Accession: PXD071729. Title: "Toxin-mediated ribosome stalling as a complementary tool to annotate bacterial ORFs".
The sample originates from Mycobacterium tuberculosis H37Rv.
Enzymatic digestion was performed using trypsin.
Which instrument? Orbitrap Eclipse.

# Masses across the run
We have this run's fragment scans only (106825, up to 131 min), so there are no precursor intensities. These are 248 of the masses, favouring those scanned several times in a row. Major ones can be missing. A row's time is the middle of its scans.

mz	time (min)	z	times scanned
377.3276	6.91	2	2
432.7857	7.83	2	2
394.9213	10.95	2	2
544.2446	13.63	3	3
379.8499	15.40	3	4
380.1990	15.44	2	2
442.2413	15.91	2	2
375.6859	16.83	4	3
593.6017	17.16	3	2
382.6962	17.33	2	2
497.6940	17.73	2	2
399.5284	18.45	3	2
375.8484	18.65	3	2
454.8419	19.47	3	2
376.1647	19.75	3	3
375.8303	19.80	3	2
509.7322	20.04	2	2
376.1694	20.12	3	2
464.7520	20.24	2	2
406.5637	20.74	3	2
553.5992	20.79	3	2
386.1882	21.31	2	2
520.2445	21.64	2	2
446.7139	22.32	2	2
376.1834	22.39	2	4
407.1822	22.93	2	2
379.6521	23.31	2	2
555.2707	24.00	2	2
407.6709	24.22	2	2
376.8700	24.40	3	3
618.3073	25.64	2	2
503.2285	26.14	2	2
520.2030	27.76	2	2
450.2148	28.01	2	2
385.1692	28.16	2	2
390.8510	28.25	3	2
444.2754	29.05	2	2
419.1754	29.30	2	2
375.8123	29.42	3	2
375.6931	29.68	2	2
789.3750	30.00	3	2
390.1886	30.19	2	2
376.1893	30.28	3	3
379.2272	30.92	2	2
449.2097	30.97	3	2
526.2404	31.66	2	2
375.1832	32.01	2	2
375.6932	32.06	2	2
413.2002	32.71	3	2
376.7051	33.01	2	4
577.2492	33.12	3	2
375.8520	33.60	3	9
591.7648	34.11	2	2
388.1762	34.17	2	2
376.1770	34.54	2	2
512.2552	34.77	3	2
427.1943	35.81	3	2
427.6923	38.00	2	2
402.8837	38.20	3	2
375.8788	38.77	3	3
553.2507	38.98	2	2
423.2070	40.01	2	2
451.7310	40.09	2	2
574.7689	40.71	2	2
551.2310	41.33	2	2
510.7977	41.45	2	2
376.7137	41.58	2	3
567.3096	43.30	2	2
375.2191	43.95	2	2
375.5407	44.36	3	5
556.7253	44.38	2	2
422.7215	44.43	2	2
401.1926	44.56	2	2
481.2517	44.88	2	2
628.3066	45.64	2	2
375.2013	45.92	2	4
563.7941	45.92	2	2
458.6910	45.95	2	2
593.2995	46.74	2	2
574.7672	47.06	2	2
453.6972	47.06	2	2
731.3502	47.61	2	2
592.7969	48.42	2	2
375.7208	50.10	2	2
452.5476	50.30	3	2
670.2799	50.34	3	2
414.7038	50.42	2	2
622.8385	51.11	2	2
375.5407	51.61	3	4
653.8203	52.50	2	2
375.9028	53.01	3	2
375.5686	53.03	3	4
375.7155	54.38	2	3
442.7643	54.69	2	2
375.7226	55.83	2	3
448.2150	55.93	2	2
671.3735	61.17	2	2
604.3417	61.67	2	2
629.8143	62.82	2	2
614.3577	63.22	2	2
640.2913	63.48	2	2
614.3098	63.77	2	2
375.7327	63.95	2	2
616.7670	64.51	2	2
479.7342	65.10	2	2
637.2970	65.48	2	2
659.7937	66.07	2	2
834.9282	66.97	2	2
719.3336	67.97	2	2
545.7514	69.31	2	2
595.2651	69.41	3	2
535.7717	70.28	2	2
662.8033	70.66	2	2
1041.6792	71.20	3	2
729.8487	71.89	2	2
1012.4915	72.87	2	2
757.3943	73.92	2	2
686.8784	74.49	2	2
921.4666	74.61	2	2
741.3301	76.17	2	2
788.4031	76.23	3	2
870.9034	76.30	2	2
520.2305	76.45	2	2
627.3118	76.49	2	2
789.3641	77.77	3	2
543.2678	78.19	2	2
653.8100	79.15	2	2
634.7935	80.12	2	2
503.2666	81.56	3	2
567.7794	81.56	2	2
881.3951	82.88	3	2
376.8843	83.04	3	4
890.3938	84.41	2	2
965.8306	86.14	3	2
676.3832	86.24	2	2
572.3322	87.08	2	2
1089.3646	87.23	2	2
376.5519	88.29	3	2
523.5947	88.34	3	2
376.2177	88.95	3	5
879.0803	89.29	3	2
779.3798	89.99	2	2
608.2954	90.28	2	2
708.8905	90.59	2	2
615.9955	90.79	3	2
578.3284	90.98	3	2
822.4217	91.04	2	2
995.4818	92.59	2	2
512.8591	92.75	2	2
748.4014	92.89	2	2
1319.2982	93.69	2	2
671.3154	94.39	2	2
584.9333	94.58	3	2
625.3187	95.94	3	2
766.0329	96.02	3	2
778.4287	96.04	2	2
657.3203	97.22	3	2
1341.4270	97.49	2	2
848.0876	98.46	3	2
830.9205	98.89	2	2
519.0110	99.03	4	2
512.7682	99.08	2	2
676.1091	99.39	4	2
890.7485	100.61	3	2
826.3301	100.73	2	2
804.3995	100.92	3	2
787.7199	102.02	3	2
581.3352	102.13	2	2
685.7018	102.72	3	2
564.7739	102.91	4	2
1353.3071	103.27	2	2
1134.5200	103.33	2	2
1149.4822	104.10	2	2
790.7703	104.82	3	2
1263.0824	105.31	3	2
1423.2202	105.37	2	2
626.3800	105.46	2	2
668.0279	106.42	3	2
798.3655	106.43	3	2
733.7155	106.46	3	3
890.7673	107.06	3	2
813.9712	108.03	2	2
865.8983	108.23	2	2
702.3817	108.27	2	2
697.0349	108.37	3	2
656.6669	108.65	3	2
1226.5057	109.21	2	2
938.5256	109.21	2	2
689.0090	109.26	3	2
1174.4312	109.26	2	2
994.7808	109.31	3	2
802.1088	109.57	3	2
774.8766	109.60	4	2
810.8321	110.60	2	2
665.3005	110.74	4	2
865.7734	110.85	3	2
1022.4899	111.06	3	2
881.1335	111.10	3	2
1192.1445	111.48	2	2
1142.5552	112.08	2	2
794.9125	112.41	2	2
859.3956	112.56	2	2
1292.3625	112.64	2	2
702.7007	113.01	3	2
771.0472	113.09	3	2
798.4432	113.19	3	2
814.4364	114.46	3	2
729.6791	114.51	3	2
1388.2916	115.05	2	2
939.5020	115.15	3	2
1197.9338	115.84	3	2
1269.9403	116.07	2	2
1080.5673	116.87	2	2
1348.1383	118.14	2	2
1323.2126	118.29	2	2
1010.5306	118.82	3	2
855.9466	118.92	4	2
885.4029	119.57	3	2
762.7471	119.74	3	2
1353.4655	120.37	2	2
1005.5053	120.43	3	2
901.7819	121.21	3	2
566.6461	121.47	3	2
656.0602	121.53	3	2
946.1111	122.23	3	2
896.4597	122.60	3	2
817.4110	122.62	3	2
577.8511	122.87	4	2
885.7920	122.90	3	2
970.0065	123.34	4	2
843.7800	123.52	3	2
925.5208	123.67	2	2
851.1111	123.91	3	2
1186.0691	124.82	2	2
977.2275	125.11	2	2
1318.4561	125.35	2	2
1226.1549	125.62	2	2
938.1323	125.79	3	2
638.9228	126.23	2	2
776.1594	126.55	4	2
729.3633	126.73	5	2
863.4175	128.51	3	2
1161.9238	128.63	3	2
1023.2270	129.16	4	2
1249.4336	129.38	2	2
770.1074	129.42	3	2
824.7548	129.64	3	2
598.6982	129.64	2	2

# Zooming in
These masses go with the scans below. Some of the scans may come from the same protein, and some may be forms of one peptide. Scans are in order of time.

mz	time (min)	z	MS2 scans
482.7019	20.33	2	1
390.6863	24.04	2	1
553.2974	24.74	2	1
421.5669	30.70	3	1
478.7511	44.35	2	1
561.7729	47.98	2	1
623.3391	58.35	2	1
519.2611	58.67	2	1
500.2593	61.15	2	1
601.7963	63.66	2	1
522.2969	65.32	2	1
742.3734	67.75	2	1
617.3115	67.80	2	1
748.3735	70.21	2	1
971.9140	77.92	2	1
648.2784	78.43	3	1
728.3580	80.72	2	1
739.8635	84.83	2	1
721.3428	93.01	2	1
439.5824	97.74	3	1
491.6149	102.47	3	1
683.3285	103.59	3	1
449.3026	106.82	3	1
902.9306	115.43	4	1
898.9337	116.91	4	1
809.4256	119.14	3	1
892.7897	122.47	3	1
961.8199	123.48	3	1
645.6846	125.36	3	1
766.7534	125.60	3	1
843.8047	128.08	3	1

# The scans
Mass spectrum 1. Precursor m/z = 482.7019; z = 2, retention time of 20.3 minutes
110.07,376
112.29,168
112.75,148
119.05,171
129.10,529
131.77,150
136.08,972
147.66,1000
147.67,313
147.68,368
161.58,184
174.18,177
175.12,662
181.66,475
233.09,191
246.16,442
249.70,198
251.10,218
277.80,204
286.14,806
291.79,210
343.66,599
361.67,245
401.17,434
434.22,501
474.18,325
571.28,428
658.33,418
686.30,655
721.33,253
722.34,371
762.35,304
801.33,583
Potential peptides:
  YDDHC[+57.0215]VR, confident
Annotated peaks: 136.08 [immonium Y]; 286.14 [y(4)++]; 175.12 [y(1)]; 686.30 [y(5)]; 343.66 [y(5)++]; 801.33 [y(6)]; 434.22 [y(3)]; 401.17 [y(6)++]; 571.28 [y(4)]; 110.07 [immonium H]; 474.18 [precursor-NH3++]; 251.10 [a(2)]

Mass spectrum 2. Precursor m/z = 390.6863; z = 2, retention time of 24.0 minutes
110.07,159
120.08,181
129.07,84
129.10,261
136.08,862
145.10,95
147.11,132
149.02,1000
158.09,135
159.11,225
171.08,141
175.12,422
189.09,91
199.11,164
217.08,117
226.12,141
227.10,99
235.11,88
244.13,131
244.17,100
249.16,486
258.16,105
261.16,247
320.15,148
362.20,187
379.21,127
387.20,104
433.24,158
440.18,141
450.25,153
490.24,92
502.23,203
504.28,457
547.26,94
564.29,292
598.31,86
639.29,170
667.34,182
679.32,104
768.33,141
Potential peptides:
  TDNAGFR, confident
Annotated peaks: 175.12 [y(1)]; 564.29 [y(5)]; 120.08 [immonium F]; 450.25 [y(4)]; 158.09 [y(1)-NH3]; 379.21 [y(3)]; 217.08 [b(2)]; 679.32 [y(6)]; 547.26 [y(5)-NH3]; 189.09 [a(2)]
Looks chimeric with: LYAATNK, charge 2, m/z 390.72; its peaks: 147.11 [y(1)]; 261.16 [y(2)]; 362.20 [y(3)]; 433.24 [y(4)]; 504.28 [y(5)]; 667.34 [y(6)]

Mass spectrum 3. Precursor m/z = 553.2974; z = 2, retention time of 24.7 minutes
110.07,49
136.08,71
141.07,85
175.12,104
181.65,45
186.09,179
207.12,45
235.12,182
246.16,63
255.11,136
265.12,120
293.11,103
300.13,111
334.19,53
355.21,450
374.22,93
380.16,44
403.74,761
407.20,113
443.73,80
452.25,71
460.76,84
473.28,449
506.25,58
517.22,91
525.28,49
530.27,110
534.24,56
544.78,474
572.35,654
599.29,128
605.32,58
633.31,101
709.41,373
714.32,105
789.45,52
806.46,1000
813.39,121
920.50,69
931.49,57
Potential peptides:
  GGANPHVVQAR, confident
Annotated peaks: 806.46 [y(7)]; 403.74 [y(7)++]; 572.35 [y(5)]; 544.78 [precursor-NH3++]; 355.21 [y(6)++]; 473.28 [y(4)]; 709.41 [y(6)]; 235.12 [internal PH]; 186.09 [b(3)]; 300.13 [b(4)]; 175.12 [y(1)]; 633.31 [b(7)]; 374.22 [y(3)]; 517.22 [b(6)-NH3]; 460.76 [y(8)++]; 452.25 [y(8)-NH3++]; 246.16 [y(2)]; 605.32 [a(7)]; 506.25 [a(6)]; 931.49 [b(10)]; 534.24 [b(6)]; 334.19 [internal PHV]; 789.45 [y(7)-NH3]; 110.07 [immonium H]; 207.12 [internal PH-CO]; 380.16 [b(5)-NH3]

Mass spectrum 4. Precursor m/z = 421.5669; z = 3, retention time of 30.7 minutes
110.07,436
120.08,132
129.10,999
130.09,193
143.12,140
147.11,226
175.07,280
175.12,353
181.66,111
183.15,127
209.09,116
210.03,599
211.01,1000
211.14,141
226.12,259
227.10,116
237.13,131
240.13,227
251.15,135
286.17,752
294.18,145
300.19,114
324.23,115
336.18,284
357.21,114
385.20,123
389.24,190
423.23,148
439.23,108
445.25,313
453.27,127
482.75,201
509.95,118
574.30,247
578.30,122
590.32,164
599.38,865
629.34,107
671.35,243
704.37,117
Potential peptides:
  LHATHLAAEATK, fairly confident
Annotated peaks: 129.10 [y(1)-H2O]; 110.07 [immonium H]; 147.11 [y(1)]; 130.09 [y(1)-NH3]; 590.32 [y(6)]; 423.23 [b(4)]; 251.15 [b(2)]

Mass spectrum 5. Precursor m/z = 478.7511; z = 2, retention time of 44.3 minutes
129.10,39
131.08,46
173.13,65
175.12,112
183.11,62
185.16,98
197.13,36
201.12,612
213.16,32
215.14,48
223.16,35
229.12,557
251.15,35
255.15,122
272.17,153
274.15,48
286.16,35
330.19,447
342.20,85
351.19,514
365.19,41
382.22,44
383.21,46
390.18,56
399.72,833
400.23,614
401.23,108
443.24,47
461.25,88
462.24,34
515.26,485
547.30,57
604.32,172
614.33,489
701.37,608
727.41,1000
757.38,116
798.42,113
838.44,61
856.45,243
Potential peptides:
  SAPPGPFQR, fairly confident
  SAPPGFPQR, doubtful
Annotated peaks under the best match: 399.72 [y(7)++]; 701.37 [y(6)]; 351.19 [y(6)++]; 604.32 [y(5)]; 798.42 [y(7)]; 175.12 [y(1)]; 547.30 [y(4)]; 274.15 [y(4)++]; 131.08 [a(2)]
Looks chimeric with: VELVDQPR, charge 2, m/z 478.26; its peaks: 229.12 [b(2)]; 272.17 [y(2)]; 342.20 [b(3)]; 515.26 [y(4)]; 614.33 [y(5)]; 727.41 [y(6)]; 856.45 [y(7)]

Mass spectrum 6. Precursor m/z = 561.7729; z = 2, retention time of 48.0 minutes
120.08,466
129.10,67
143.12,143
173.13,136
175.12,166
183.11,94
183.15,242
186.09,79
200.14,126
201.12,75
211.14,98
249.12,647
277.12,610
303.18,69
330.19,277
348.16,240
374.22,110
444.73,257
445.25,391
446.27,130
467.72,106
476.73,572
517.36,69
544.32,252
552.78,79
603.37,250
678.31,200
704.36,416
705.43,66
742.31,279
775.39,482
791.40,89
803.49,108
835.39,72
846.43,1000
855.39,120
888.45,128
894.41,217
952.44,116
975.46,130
Potential peptides:
  FEAAC[+57.0215]VAAGAR, confident
Annotated peaks: 846.43 [y(9)]; 249.12 [a(2)]; 277.12 [b(2)]; 775.39 [y(8)]; 120.08 [immonium F]; 704.36 [y(7)]; 445.25 [y(5)]; 544.32 [y(6)]; 348.16 [b(3)]; 175.12 [y(1)]; 975.46 [y(10)]; 374.22 [y(4)]; 303.18 [y(3)]

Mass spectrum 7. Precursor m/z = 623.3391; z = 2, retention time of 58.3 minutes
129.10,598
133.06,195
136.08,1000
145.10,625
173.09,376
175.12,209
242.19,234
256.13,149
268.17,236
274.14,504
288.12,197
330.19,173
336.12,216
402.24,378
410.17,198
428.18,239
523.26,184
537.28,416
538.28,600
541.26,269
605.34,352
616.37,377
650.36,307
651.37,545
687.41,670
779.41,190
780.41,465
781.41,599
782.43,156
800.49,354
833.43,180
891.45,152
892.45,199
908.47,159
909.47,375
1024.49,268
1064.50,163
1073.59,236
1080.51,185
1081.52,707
Potential peptides:
  TADGTLATLKPGT, confident
Annotated peaks: 687.41 [y(7)]; 145.10 [a(2)]; 274.14 [y(3)]; 402.24 [y(4)]; 616.37 [y(6)]; 173.09 [b(2)]; 800.49 [y(8)]; 541.26 [b(6)-H2O]; 428.18 [b(5)-H2O]; 1073.59 [y(11)]; 288.12 [b(3)]; 256.13 [y(3)-H2O]
Looks chimeric with: YGDQEISQFR, charge 2, m/z 621.79; its peaks: 175.12 [y(1)]; 336.12 [b(3)]; 537.28 [y(4)]; 650.36 [y(5)]; 779.41 [y(6)]

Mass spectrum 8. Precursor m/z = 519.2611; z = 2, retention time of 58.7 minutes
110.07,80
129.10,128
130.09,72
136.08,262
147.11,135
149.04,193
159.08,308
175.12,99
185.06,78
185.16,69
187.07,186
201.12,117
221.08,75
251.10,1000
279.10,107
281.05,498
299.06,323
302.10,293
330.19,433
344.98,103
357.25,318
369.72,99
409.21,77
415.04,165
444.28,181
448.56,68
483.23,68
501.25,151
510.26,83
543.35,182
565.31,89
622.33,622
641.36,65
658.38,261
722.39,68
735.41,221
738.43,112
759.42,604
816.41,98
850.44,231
Potential peptides:
  DYTDVSPLK, confident
Annotated peaks: 251.10 [a(2)]; 759.42 [y(7)]; 357.25 [y(3)]; 136.08 [immonium Y]; 658.38 [y(6)]; 543.35 [y(5)]; 444.28 [y(4)]; 147.11 [y(1)]; 129.10 [y(1)-H2O]; 279.10 [b(2)]; 510.26 [precursor-H2O++]; 130.09 [y(1)-NH3]
Looks chimeric with: DADLGYNLR, charge 2, m/z 518.76; its peaks: 175.12 [y(1)]; 187.07 [b(2)]; 302.10 [b(3)]; 565.31 [y(4)]; 622.33 [y(5)]; 735.41 [y(6)]; 850.44 [y(7)]

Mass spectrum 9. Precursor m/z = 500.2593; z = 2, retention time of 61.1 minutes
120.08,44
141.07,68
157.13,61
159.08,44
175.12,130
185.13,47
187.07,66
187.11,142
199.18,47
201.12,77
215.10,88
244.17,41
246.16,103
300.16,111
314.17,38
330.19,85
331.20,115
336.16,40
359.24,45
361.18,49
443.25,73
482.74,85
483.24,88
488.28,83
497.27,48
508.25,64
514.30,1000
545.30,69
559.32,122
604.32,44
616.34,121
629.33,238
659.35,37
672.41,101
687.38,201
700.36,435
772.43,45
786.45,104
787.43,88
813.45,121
Potential peptides:
  ADIADPLER, confident
Annotated peaks: 514.30 [y(4)]; 700.36 [y(6)]; 629.33 [y(5)]; 175.12 [y(1)]; 813.45 [y(7)]; 300.16 [b(3)]; 187.07 [b(2)]; 157.13 [internal IA-CO]; 497.27 [y(4)-NH3]; 185.13 [internal IA]; 159.08 [a(2)]
Looks chimeric with: DVVAAAIDAR, charge 2, m/z 500.78; its peaks: 215.10 [b(2)]; 246.16 [y(2)]; 314.17 [b(3)]; 361.18 [y(3)]; 545.30 [y(5)]; 616.34 [y(6)]; 687.38 [y(7)]; 786.45 [y(8)]

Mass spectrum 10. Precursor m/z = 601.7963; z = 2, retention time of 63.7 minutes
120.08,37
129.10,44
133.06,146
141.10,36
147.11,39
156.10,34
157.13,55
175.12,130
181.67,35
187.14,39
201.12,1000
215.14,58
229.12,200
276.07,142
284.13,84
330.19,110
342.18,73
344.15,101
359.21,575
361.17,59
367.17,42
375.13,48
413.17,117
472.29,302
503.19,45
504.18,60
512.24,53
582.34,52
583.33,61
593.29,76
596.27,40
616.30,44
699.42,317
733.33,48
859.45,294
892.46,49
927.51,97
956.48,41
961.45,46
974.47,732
Potential peptides:
  DIDC[+57.0215]VQLPSR, confident
Annotated peaks: 201.12 [a(2)]; 974.47 [y(8)]; 359.21 [y(3)]; 699.42 [y(6)]; 472.29 [y(4)]; 859.45 [y(7)]; 229.12 [b(2)]; 276.07 [internal DC[+57.0215]]; 175.12 [y(1)]; 344.15 [b(3)]; 593.29 [precursor-NH3++]; 342.18 [y(3)-NH3]; 583.33 [y(5)-NH3]; 504.18 [b(4)]; 582.34 [y(5)-H2O]; 375.13 [internal DC[+57.0215]V]; 503.19 [internal DC[+57.0215]VQ]

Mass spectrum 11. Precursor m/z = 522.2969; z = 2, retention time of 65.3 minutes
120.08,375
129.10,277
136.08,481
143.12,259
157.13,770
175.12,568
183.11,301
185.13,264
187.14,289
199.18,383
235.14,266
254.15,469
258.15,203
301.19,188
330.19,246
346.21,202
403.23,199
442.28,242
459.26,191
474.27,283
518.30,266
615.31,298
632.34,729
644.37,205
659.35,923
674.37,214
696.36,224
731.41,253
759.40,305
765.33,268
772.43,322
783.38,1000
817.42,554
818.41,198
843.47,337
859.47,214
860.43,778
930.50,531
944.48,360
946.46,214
Potential peptides:
  LSALGQALDR, confident
Annotated peaks: 659.35 [y(6)]; 175.12 [y(1)]; 930.50 [y(9)]; 254.15 [b(3)-H2O]; 843.47 [y(8)]; 772.43 [y(7)]; 183.11 [b(2)-H2O]; 474.27 [y(4)]; 403.23 [y(3)]
Looks chimeric with: FC[+57.0215]ASGLEAVNTAAQK, charge 3, m/z 522.92; its peaks: 346.21 [y(3)]; 518.30 [y(5)]; 632.34 [y(6)]; 731.41 [y(7)]; 765.33 [b(7)]

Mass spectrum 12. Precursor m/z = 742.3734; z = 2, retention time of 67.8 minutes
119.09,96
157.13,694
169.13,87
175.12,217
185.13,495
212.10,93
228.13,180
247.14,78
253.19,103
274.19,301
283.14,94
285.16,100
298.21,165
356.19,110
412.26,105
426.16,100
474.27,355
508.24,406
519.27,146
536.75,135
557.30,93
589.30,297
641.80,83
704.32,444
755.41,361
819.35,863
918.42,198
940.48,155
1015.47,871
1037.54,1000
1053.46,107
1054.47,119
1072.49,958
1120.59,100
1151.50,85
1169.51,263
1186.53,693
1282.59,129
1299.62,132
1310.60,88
Potential peptides:
  ALLNGPVDDDAEVR, confident
Annotated peaks: 1072.49 [y(10)]; 1015.47 [y(9)]; 819.35 [y(7)]; 157.13 [a(2)]; 1186.53 [y(11)]; 185.13 [b(2)]; 704.32 [y(6)]; 508.24 [y(9)++]; 474.27 [y(4)]; 274.19 [y(2)]; 589.30 [y(5)]; 1169.51 [y(11)-NH3]; 175.12 [y(1)]; 918.42 [y(8)]; 228.13 [internal LN]; 298.21 [b(3)]; 536.75 [y(10)++]; 1299.62 [y(12)]; 1282.59 [y(12)-NH3]; 412.26 [b(4)]; 285.16 [internal LNG]; 641.80 [y(12)-NH3++]

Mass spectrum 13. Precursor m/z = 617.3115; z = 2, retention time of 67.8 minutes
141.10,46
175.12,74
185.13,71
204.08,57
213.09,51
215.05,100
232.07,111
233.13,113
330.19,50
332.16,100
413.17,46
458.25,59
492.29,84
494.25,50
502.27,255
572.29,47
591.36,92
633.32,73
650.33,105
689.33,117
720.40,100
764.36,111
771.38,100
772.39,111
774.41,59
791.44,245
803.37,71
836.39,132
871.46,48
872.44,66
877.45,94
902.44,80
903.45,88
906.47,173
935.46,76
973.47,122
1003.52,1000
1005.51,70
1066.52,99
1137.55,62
Potential peptides:
  VEQLMDTELR, fairly confident
Annotated peaks: 764.36 [y(6)]; 877.45 [y(7)]; 175.12 [y(1)]; 633.32 [y(5)]; 1005.51 [y(8)]; 494.25 [y(8)-H2O++]

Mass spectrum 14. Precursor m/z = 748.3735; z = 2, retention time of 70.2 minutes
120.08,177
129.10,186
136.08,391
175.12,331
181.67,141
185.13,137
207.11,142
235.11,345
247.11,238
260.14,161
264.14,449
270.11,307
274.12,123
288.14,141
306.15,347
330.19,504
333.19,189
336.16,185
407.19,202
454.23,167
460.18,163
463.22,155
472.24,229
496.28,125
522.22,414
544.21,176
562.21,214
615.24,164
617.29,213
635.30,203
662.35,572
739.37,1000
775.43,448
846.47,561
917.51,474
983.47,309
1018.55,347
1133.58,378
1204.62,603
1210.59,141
Potential peptides:
  QYADTAALTLDSAR, confident
Annotated peaks: 739.37 [precursor-H2O++]; 1204.62 [y(12)]; 662.35 [y(6)]; 846.47 [y(8)]; 917.51 [y(9)]; 264.14 [a(2)]; 775.43 [y(7)]; 136.08 [immonium Y]; 1133.58 [y(11)]; 1018.55 [y(10)]; 235.11 [internal YA]; 175.12 [y(1)]; 562.21 [b(5)-NH3]; 333.19 [y(3)]; 460.18 [b(4)-H2O]; 207.11 [internal YA-CO]; 185.13 [internal AL]; 274.12 [b(2)-H2O]

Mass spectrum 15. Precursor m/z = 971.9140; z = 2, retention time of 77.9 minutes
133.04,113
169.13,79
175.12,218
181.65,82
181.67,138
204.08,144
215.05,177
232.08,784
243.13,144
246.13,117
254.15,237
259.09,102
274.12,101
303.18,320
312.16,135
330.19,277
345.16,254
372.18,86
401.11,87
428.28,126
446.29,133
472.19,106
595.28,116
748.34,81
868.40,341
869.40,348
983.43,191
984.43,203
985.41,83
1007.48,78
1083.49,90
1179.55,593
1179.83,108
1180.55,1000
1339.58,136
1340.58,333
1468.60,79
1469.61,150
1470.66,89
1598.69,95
Potential peptides:
  AC[+57.0215]IEEC[+57.0215]PVDC[+57.0215]IYEGAR at M+1, fairly confident
Annotated peaks: 1180.55 [y(10) M+1]; 232.08 [b(2)]; 1179.55 [y(10)]; 869.40 [y(7) M+1]; 868.40 [y(7)]; 1340.58 [y(11) M+1]; 303.18 [y(3)]; 345.16 [b(3)]; 175.12 [y(1)]; 984.43 [y(8) M+1]; 983.43 [y(8)]; 204.08 [a(2)]; 1339.58 [y(11)]; 312.16 [internal PVD]; 595.28 [y(5)]; 133.04 [immonium C(cam)]; 472.19 [internal C[+57.0215]PVD]; 372.18 [internal IEE]

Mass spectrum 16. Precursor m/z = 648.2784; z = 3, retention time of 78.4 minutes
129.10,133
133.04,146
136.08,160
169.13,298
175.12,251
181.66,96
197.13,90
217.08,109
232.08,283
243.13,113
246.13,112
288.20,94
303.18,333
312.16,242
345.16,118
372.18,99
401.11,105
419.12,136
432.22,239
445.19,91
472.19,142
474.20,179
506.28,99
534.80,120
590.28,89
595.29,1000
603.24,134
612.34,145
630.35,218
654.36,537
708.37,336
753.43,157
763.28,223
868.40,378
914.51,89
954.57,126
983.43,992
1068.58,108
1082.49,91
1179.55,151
Potential peptides:
  AC[+57.0215]IEEC[+57.0215]PVDC[+57.0215]IYEGAR at M+1, fairly confident
Annotated peaks: 595.29 [y(5)]; 983.43 [y(8)]; 868.40 [y(7)]; 708.37 [y(6)]; 303.18 [y(3)]; 169.13 [internal PV-CO]; 232.08 [b(2)]; 175.12 [y(1)]; 312.16 [internal PVD]; 432.22 [y(4)]; 763.28 [b(6)]; 474.20 [b(4)]; 136.08 [immonium Y]; 1179.55 [y(10)]; 133.04 [immonium C(cam)]; 472.19 [internal C[+57.0215]PVD]; 419.12 [internal EEC[+57.0215]]; 603.24 [b(5)]; 345.16 [b(3)]; 243.13 [internal IE]; 401.11 [internal EEC[+57.0215]-H2O]; 372.18 [internal IEE]; 1082.49 [y(9)]; 197.13 [internal PV]; 590.28 [y(10)++]

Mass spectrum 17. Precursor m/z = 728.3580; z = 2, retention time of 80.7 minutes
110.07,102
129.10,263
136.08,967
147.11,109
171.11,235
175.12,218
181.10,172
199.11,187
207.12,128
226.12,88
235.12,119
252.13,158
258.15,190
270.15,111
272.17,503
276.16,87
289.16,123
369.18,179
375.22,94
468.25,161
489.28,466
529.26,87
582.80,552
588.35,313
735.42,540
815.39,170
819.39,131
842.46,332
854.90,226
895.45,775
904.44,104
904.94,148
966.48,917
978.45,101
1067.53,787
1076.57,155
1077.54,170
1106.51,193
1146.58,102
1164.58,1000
Potential peptides:
  AGYPTAC[+57.0215]FVSINR, confident
Annotated peaks: 1164.58 [y(10)]; 136.08 [immonium Y]; 966.48 [y(8)]; 1067.53 [y(9)]; 895.45 [y(7)]; 582.80 [y(10)++]; 735.42 [y(6)]; 489.28 [y(4)]; 588.35 [y(5)]; 171.11 [internal PT-CO]; 175.12 [y(1)]; 199.11 [internal PT]; 181.10 [internal PT-H2O]; 252.13 [internal PTA-H2O]; 289.16 [y(2)]; 270.15 [internal PTA]; 1146.58 [y(10)-H2O]

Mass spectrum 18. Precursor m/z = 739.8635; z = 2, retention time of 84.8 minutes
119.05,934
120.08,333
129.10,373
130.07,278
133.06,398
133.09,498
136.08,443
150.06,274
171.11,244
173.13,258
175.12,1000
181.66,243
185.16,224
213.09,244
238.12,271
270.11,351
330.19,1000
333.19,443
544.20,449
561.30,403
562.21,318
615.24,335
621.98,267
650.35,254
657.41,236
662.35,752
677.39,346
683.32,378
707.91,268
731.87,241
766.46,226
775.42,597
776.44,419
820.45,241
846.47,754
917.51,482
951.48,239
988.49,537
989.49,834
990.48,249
Compared with scan 14, the neutral mass is about 17.02 Da lighter. Recurring here: scan 14's y(1), y(3), y(6), y(7), y(8) and y(9).
Potential peptides:
  [-17.0265]-QYADTAALTLDSAR, confident
Annotated peaks: 175.12 [y(1)]; 846.47 [y(8)]; 662.35 [y(6)]; 775.42 [y(7)]; 917.51 [y(9)]; 544.20 [b(5)-H2O]; 136.08 [immonium Y]; 333.19 [y(3)]; 561.30 [y(5)]; 615.24 [b(6)-H2O]; 562.21 [b(5)]

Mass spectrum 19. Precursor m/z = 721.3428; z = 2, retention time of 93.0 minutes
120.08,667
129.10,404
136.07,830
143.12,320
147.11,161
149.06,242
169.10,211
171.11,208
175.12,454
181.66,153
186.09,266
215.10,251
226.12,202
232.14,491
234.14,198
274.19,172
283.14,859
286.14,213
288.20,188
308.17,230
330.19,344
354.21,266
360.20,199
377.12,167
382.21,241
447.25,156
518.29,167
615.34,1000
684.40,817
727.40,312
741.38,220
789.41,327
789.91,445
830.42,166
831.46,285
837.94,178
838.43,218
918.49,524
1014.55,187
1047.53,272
Potential peptides:
  FSC[+57.0215]ESFPLAEVR, confident
Annotated peaks: 684.40 [y(6)]; 120.08 [immonium F]; 918.49 [y(8)]; 175.12 [y(1)]; 831.46 [y(7)]; 1047.53 [y(9)]; 274.19 [y(2)]; 377.12 [b(3)-H2O]

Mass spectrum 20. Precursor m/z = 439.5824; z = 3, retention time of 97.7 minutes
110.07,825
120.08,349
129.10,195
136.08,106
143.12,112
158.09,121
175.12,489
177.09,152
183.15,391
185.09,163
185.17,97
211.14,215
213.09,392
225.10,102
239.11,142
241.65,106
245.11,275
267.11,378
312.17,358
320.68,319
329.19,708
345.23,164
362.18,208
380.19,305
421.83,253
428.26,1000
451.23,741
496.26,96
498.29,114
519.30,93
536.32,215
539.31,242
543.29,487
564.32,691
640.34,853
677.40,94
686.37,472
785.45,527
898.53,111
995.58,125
Potential peptides:
  HELALLPDVPGR, confident
Annotated peaks: 428.26 [y(4)]; 640.34 [y(6)]; 110.07 [immonium H]; 451.23 [b(4)]; 329.19 [y(3)]; 564.32 [b(5)]; 175.12 [y(1)]; 543.29 [y(5)]; 213.09 [internal PD]; 183.15 [internal LP-CO]; 267.11 [b(2)]; 312.17 [y(3)-NH3]; 320.68 [y(6)++]; 380.19 [b(3)]; 536.32 [a(5)]; 211.14 [internal LP]; 362.18 [b(3)-H2O]; 185.09 [internal PD-CO]; 239.11 [a(2)]; 158.09 [y(1)-NH3]; 677.40 [b(6)]
Looks chimeric with: VSHPIVFGHAVR, charge 3, m/z 440.25; its peaks: 345.23 [y(3)]; 539.31 [y(5)]; 686.37 [y(6)]; 785.45 [y(7)]; 898.53 [y(8)]; 995.58 [y(9)]

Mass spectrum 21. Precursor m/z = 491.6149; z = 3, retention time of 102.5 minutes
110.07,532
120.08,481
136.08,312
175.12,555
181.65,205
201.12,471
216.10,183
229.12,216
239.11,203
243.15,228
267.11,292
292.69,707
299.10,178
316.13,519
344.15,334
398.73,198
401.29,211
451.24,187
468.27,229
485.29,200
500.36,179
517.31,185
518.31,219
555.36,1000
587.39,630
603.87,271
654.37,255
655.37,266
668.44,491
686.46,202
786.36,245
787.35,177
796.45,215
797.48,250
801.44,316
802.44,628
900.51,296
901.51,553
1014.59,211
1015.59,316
Against scan 20, this peptide measures about 156.10 Da heavier. The peaks in common include that scan's b(2), b(4) and y(1). Shifted by that mass, divided by the ion's charge: that scan's y(3) to 485.29 (y(4) here), y(6) to 796.45 (y(7) here), y(6)++ to 398.73 (y(7)++ here).
Potential peptides:
  HELALLPDVPGRR, confident
Annotated peaks: 292.69 [y(5)++]; 175.12 [y(1)]; 110.07 [immonium H]; 267.11 [b(2)]; 603.87 [y(11)++]; 468.27 [y(4)-NH3]; 243.15 [y(4)++]; 796.45 [y(7)]; 239.11 [a(2)]; 485.29 [y(4)]; 398.73 [y(7)++]; 451.24 [b(4)]
Looks chimeric with: IDDIIVFHQLTR, charge 3, m/z 490.61; its peaks: 229.12 [b(2)]; 344.15 [b(3)]; 517.31 [y(4)]; 654.37 [y(5)]; 801.44 [y(6)]; 900.51 [y(7)]

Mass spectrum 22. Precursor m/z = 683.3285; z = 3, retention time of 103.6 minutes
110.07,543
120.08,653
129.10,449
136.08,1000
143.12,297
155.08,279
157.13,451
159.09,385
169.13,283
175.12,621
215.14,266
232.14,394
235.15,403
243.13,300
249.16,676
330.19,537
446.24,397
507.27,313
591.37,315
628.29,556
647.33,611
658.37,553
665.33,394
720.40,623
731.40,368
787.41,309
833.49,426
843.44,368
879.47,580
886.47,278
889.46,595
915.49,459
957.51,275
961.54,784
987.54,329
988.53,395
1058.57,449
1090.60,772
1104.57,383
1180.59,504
Potential peptides:
  QADEVM[+15.9949]SDSLLHLFNAGGK, tentative
Annotated peaks: 120.08 [immonium F]; 110.07 [immonium H]; 129.10 [y(1)-H2O]; 446.24 [y(5)]; 843.44 [y(8)]

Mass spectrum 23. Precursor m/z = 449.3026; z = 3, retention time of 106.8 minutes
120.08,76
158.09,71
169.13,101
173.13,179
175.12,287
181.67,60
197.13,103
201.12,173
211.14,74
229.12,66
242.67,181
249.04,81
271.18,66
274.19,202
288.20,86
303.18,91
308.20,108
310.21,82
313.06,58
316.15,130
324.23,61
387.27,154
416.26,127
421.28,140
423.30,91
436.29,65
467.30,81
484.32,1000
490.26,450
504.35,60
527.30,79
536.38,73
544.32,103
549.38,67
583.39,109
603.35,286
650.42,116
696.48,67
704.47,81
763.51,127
Potential peptides:
  LTKPPLLVPVLR, confident
Annotated peaks: 484.32 [y(4)]; 175.12 [y(1)]; 242.67 [y(4)++]; 387.27 [y(3)]; 421.28 [internal PPLL]; 763.51 [b(7)]; 650.42 [b(6)]; 583.39 [y(5)]; 308.20 [internal PPL]; 197.13 [b(2)-H2O]; 423.30 [internal PLLV]; 288.20 [y(2)]; 310.21 [internal LVP]; 467.30 [y(4)-NH3]; 211.14 [internal PL]; 158.09 [y(1)-NH3]; 696.48 [y(6)]; 271.18 [y(2)-NH3]; 436.29 [internal KPPL]; 324.23 [internal PLL]

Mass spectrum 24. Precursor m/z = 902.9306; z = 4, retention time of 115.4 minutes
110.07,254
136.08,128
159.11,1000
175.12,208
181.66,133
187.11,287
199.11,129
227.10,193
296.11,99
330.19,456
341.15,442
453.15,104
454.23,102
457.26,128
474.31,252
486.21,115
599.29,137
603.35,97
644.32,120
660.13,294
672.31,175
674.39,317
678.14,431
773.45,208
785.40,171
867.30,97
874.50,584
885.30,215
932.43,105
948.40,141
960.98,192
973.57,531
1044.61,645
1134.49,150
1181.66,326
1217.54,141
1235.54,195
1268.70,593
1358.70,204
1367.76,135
Potential peptides:
  SVANYHLM[+15.9949]SDTPENLC[+57.0215]YETVSHAVTVAESVIR, confident
Annotated peaks: 159.11 [a(2)]; 1044.61 [y(10)]; 1268.70 [y(12)]; 874.50 [y(8)]; 973.57 [y(9)]; 341.15 [internal PEN]; 1181.66 [y(11)]; 674.39 [y(6)]; 187.11 [b(2)]; 110.07 [immonium H]; 474.31 [y(4)]; 175.12 [y(1)]; 773.45 [y(7)]; 1235.54 [b(11)]; 227.10 [internal PE]; 960.98 [y(17)++]; 672.31 [b(6)]; 785.40 [b(7)]; 1134.49 [b(10)]; 1217.54 [b(11)-H2O]; 1367.76 [y(13)]; 199.11 [internal TP]; 136.08 [immonium Y]; 644.32 [a(6)]; 486.21 [internal ANYH]; 932.43 [b(8)]; 453.15 [internal C[+57.0215]YE]; 454.23 [internal PENL]; 603.35 [y(5)]

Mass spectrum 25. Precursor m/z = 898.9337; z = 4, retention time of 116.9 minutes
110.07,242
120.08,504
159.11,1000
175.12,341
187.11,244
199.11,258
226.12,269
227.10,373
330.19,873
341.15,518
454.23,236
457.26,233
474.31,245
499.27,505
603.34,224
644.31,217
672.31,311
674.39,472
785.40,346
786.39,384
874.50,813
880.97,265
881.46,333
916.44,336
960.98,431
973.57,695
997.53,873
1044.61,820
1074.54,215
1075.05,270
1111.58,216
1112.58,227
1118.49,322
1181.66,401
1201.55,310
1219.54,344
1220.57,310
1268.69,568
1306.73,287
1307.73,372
Compared with scan 24, this peptide measures about 15.99 Da lighter. Shared peaks include that scan's y(5), y(6), y(8), y(9), y(10), y(11), y(12) and y(17)++. Shifted by that mass: that scan's b(8) to 916.44, b(10) to 1118.49, b(11) to 1219.54.
Potential peptides:
  SVANYHLMSDTPENLC[+57.0215]YETVSHAVTVAESVIR, confident
Annotated peaks: 159.11 [a(2)]; 1044.61 [y(10)]; 874.50 [y(8)]; 973.57 [y(9)]; 1268.69 [y(12)]; 341.15 [internal PEN]; 674.39 [y(6)]; 960.98 [y(17)++]; 1181.66 [y(11)]; 227.10 [internal PE]; 785.40 [b(7)]; 1219.54 [b(11)]; 175.12 [y(1)]; 916.44 [b(8)]; 1118.49 [b(10)]; 672.31 [b(6)]; 1201.55 [b(11)-H2O]; 880.97 [y(16)++]; 199.11 [internal TP]; 474.31 [y(4)]; 187.11 [b(2)]; 110.07 [immonium H]; 454.23 [internal PENL]; 603.34 [y(5)]; 1074.54 [y(19)++]

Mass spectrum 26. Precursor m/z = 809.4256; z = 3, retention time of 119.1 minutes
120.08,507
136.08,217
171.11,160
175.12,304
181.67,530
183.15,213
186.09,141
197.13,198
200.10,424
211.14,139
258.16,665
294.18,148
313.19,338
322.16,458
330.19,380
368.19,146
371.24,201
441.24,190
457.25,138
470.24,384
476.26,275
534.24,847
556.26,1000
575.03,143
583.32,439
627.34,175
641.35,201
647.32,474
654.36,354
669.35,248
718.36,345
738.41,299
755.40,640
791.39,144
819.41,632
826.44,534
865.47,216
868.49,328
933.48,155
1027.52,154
Potential peptides:
  AQLGAGQSIPTLEDLLTALPDM[+15.9949]R, fairly confident
Annotated peaks: 556.26 [internal PTLED]; 534.24 [y(4)]; 258.16 [y(2)-CH4SO]; 755.40 [y(7)-CH4SO]; 819.41 [y(7)]; 826.44 [b(9)]; 647.32 [y(5)]; 322.16 [y(2)]; 583.32 [y(5)-CH4SO]; 200.10 [b(2)]; 470.24 [y(4)-CH4SO]; 654.36 [y(6)-CH4SO]; 718.36 [y(6)]; 313.19 [b(3)]; 868.49 [y(8)-CH4SO]; 175.12 [y(1)]; 669.35 [internal PTLEDL]; 441.24 [b(5)]; 186.09 [internal GAG]

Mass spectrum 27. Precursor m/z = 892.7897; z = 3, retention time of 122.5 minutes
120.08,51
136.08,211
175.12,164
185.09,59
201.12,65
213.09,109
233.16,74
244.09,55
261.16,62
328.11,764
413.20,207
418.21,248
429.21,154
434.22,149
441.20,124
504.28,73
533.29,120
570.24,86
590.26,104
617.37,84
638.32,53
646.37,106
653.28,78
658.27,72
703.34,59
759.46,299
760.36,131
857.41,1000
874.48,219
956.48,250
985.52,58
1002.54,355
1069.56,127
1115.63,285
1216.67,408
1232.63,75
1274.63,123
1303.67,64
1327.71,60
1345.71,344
Potential peptides:
  LFTAAIDEGLNEVAYIVPGLGDAGDR, confident
Annotated peaks: 857.41 [y(9)]; 956.48 [y(10)]; 418.21 [y(4)]; 136.08 [immonium Y]; 175.12 [y(1)]; 429.21 [y(9)++]; 760.36 [y(8)]; 1069.56 [y(11)]; 1274.63 [b(12)]; 590.26 [y(6)]; 617.37 [b(6)]; 1232.63 [y(12)]; 233.16 [a(2)]; 504.28 [b(5)]; 1303.67 [y(13)]; 261.16 [b(2)]; 703.34 [y(7)]; 244.09 [internal NE]; 120.08 [immonium F]

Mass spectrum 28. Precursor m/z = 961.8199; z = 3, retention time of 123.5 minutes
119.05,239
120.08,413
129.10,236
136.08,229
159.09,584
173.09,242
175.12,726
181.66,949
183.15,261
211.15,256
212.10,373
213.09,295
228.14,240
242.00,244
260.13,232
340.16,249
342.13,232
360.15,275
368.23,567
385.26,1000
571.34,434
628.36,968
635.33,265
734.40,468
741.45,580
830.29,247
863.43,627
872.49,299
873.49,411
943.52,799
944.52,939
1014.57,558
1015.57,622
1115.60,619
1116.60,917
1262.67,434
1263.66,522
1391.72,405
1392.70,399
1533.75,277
Potential peptides:
  IAHNAGAVEVQTATEEFTAAMLGWPLR, confident
Annotated peaks: 385.26 [y(3)]; 628.36 [y(5)]; 944.52 [y(8) M+1]; 943.52 [y(8)]; 175.12 [y(1)]; 863.43 [b(9)]; 1015.57 [y(9) M+1]; 1115.60 [y(10)]; 159.09 [immonium W]; 741.45 [y(6)]; 368.23 [y(3)-NH3]; 1014.57 [y(9)]; 734.40 [b(8)]; 571.34 [y(4)]; 1262.67 [y(11)]; 120.08 [immonium F]; 1391.72 [y(12)]; 872.49 [y(7)]; 635.33 [b(7)]; 183.15 [internal PL-CO]; 211.15 [internal PL]; 173.09 [internal TA]; 228.14 [internal VQ]

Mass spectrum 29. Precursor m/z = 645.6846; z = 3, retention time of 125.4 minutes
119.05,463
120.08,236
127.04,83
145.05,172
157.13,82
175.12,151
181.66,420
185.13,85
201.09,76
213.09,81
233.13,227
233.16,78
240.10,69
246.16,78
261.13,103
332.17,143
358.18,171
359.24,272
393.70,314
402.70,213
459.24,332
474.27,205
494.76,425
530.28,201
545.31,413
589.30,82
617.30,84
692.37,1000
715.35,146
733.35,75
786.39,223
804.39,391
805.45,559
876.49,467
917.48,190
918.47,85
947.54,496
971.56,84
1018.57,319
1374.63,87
Potential peptides:
  M[+15.9949]IAGTVGSALAAALFADIAR, confident
Annotated peaks: 692.37 [y(6)]; 805.45 [y(7)]; 947.54 [y(9)]; 876.49 [y(8)]; 545.31 [y(5)]; 804.39 [b(9)]; 1018.57 [y(10)]; 359.24 [y(3)]; 120.08 [immonium F]; 233.13 [a(2)]; 786.39 [b(9)-H2O]; 474.27 [y(4)]; 917.48 [b(10)]; 175.12 [y(1)]; 715.35 [b(8)-H2O]; 332.17 [b(3)]; 261.13 [b(2)]; 185.13 [internal IA]; 157.13 [internal IA-CO]; 589.30 [b(6)]; 246.16 [y(2)]; 733.35 [b(8)]

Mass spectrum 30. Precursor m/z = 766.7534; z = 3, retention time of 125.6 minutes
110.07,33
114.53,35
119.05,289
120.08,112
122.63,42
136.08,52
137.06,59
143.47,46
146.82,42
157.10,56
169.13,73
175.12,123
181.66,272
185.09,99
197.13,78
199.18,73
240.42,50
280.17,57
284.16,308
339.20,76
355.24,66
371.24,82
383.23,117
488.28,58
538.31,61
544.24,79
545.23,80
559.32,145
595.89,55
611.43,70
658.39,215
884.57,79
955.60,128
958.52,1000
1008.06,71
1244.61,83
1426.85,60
Potential peptides:
  SPVVPGANDNLSAVALLVALAER plus a sodium ion in place of a proton (+21.982 Da), site not determined, tentative
Annotated peaks: 958.52 [y(19)++]; 284.16 [b(3)]; 658.39 [y(6)]; 559.32 [y(5)]; 955.60 [y(9)]; 175.12 [y(1)]; 383.23 [b(4)]; 185.09 [b(2)]; 1244.61 [b(13)]; 884.57 [y(8)]; 197.13 [internal PV]; 169.13 [internal PV-CO]; 1008.06 [y(20)++]; 355.24 [a(4)]; 488.28 [y(4)]; 280.17 [y(5)++]; 157.10 [a(2)]

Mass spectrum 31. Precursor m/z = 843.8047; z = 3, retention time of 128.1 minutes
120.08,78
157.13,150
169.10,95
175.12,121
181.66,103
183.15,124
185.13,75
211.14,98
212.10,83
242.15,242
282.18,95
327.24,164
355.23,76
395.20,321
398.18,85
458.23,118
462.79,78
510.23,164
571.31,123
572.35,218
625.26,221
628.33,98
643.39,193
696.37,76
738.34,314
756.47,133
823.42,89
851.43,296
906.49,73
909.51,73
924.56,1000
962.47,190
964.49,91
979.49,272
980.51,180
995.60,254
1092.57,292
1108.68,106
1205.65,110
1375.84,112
Potential peptides:
  IDTQLPNWWGPILAPALAGVGALR, fairly confident
Annotated peaks: 924.56 [y(10)]; 995.60 [y(11)]; 572.35 [y(6)]; 643.39 [y(7)]; 756.47 [y(8)]; 571.31 [b(5)]; 175.12 [y(1)]; 458.23 [b(4)]; 1375.84 [y(15)]; 1108.68 [y(12)]; 282.18 [internal LAP]; 398.18 [internal PNW]; 462.79 [y(10)++]
Looks chimeric with: ALGISADPIAATNQLIQLLDDYGR, charge 3, m/z 843.45; its peaks: 185.13 [b(2)]; 242.15 [b(3)]; 355.23 [b(4)]; 395.20 [y(3)]; 510.23 [y(4)]; 625.26 [y(5)]; 628.33 [b(7)]; 738.34 [y(6)]; 851.43 [y(7)]; 979.49 [y(8)]; 1092.57 [y(9)]; 1205.65 [y(10)]

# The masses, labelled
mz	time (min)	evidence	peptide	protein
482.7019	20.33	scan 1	YDDHC[+57.0215]VR	papA2
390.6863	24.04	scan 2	TDNAGFR	upp
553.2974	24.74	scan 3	GGANPHVVQAR	PPE38
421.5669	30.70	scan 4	LHATHLAAEATK	Rv3087
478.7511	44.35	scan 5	SAPPGPFQR	Rv3087
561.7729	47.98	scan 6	FEAAC[+57.0215]VAAGAR	papA2
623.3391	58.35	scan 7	TADGTLATLKPGT	papA2
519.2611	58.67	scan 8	DYTDVSPLK	Conserved protein (P71734)
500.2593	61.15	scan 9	ADIADPLER	Rv3087
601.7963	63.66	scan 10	DIDC[+57.0215]VQLPSR	glpQ2
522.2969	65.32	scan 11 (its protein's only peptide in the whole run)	LSALGQALDR	proline dehydrogenase (O50444) (rests on one peptide)
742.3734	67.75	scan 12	ALLNGPVDDDAEVR	grcC1
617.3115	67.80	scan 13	VEQLMDTELR	grcC1
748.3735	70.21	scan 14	QYADTAALTLDSAR	papA2
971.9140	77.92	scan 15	AC[+57.0215]IEEC[+57.0215]PVDC[+57.0215]IYEGAR at M+1	fdxC
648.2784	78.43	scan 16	AC[+57.0215]IEEC[+57.0215]PVDC[+57.0215]IYEGAR at M+1	fdxC
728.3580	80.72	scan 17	AGYPTAC[+57.0215]FVSINR	Conserved protein (O06803)
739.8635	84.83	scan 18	[-17.0265]-QYADTAALTLDSAR	papA2
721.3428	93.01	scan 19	FSC[+57.0215]ESFPLAEVR	Rv3087
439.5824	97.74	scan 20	HELALLPDVPGR	grcC1
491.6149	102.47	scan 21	HELALLPDVPGRR	grcC1
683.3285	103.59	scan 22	QADEVM[+15.9949]SDSLLHLFNAGGK (uncertain)	grcC1, if the peptide is right
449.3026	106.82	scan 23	LTKPPLLVPVLR	upp
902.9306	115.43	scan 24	SVANYHLM[+15.9949]SDTPENLC[+57.0215]YETVSHAVTVAESVIR	Conserved protein (O06803)
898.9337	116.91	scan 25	SVANYHLMSDTPENLC[+57.0215]YETVSHAVTVAESVIR	Conserved protein (O06803)
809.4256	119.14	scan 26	AQLGAGQSIPTLEDLLTALPDM[+15.9949]R	glpQ2
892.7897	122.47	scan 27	LFTAAIDEGLNEVAYIVPGLGDAGDR	upp
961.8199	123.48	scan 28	IAHNAGAVEVQTATEEFTAAMLGWPLR	Conserved protein (I6YAZ1)
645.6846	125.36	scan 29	M[+15.9949]IAGTVGSALAAALFADIAR	Conserved protein (O06803)
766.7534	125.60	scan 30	SPVVPGANDNLSAVALLVALAER with a sodium ion in place of a proton (+21.982 Da) (unlocalised) (only a guess)	Conserved protein (O06803), if the peptide is right
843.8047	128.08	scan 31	IDTQLPNWWGPILAPALAGVGALR	Conserved protein (O06803)

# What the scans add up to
- Scans 1, 6, 7, 14 and 18: 4 peptides of Trehalose-2-sulfate acyltransferase PapA2 (papA2, P9WIK7). These scans cover residues 203-223, 270-280 and 456-468 of its 468 residues.
- Scans 2, 23 and 27: 3 peptides of Uracil phosphoribosyltransferase (upp, P9WFF3). These scans cover residues 23-29, 66-77 and 177-202 of its 207 residues.
- Scans 4, 5, 9 and 19: 4 peptides of Putative diacyglycerol O-acyltransferase Rv3087 (Rv3087, P9WKB1). These scans cover residues 227-235, 243-254 and 321-341 of its 472 residues.
- Scans 10 and 26: 2 peptides of Probable glycerophosphodiester phosphodiesterase 2 (glpQ2, O07244). These scans cover residues 90-112 and 190-199 of its 264 residues.
- Scans 12, 13, 20 and 21: 4 peptides of Nonaprenyl diphosphate synthase (grcC1, O06428). These scans cover residues 29-38, 268-281 and 309-321 of its 335 residues. Scan 22 may belong here too.
- Scans 17, 24, 25, 29 and 31: 4 peptides of Conserved protein (Rv1770, O06803). These scans cover residues 200-223, 229-248, 378-390 and 393-424 of its 428 residues. Scan 30 may belong here too.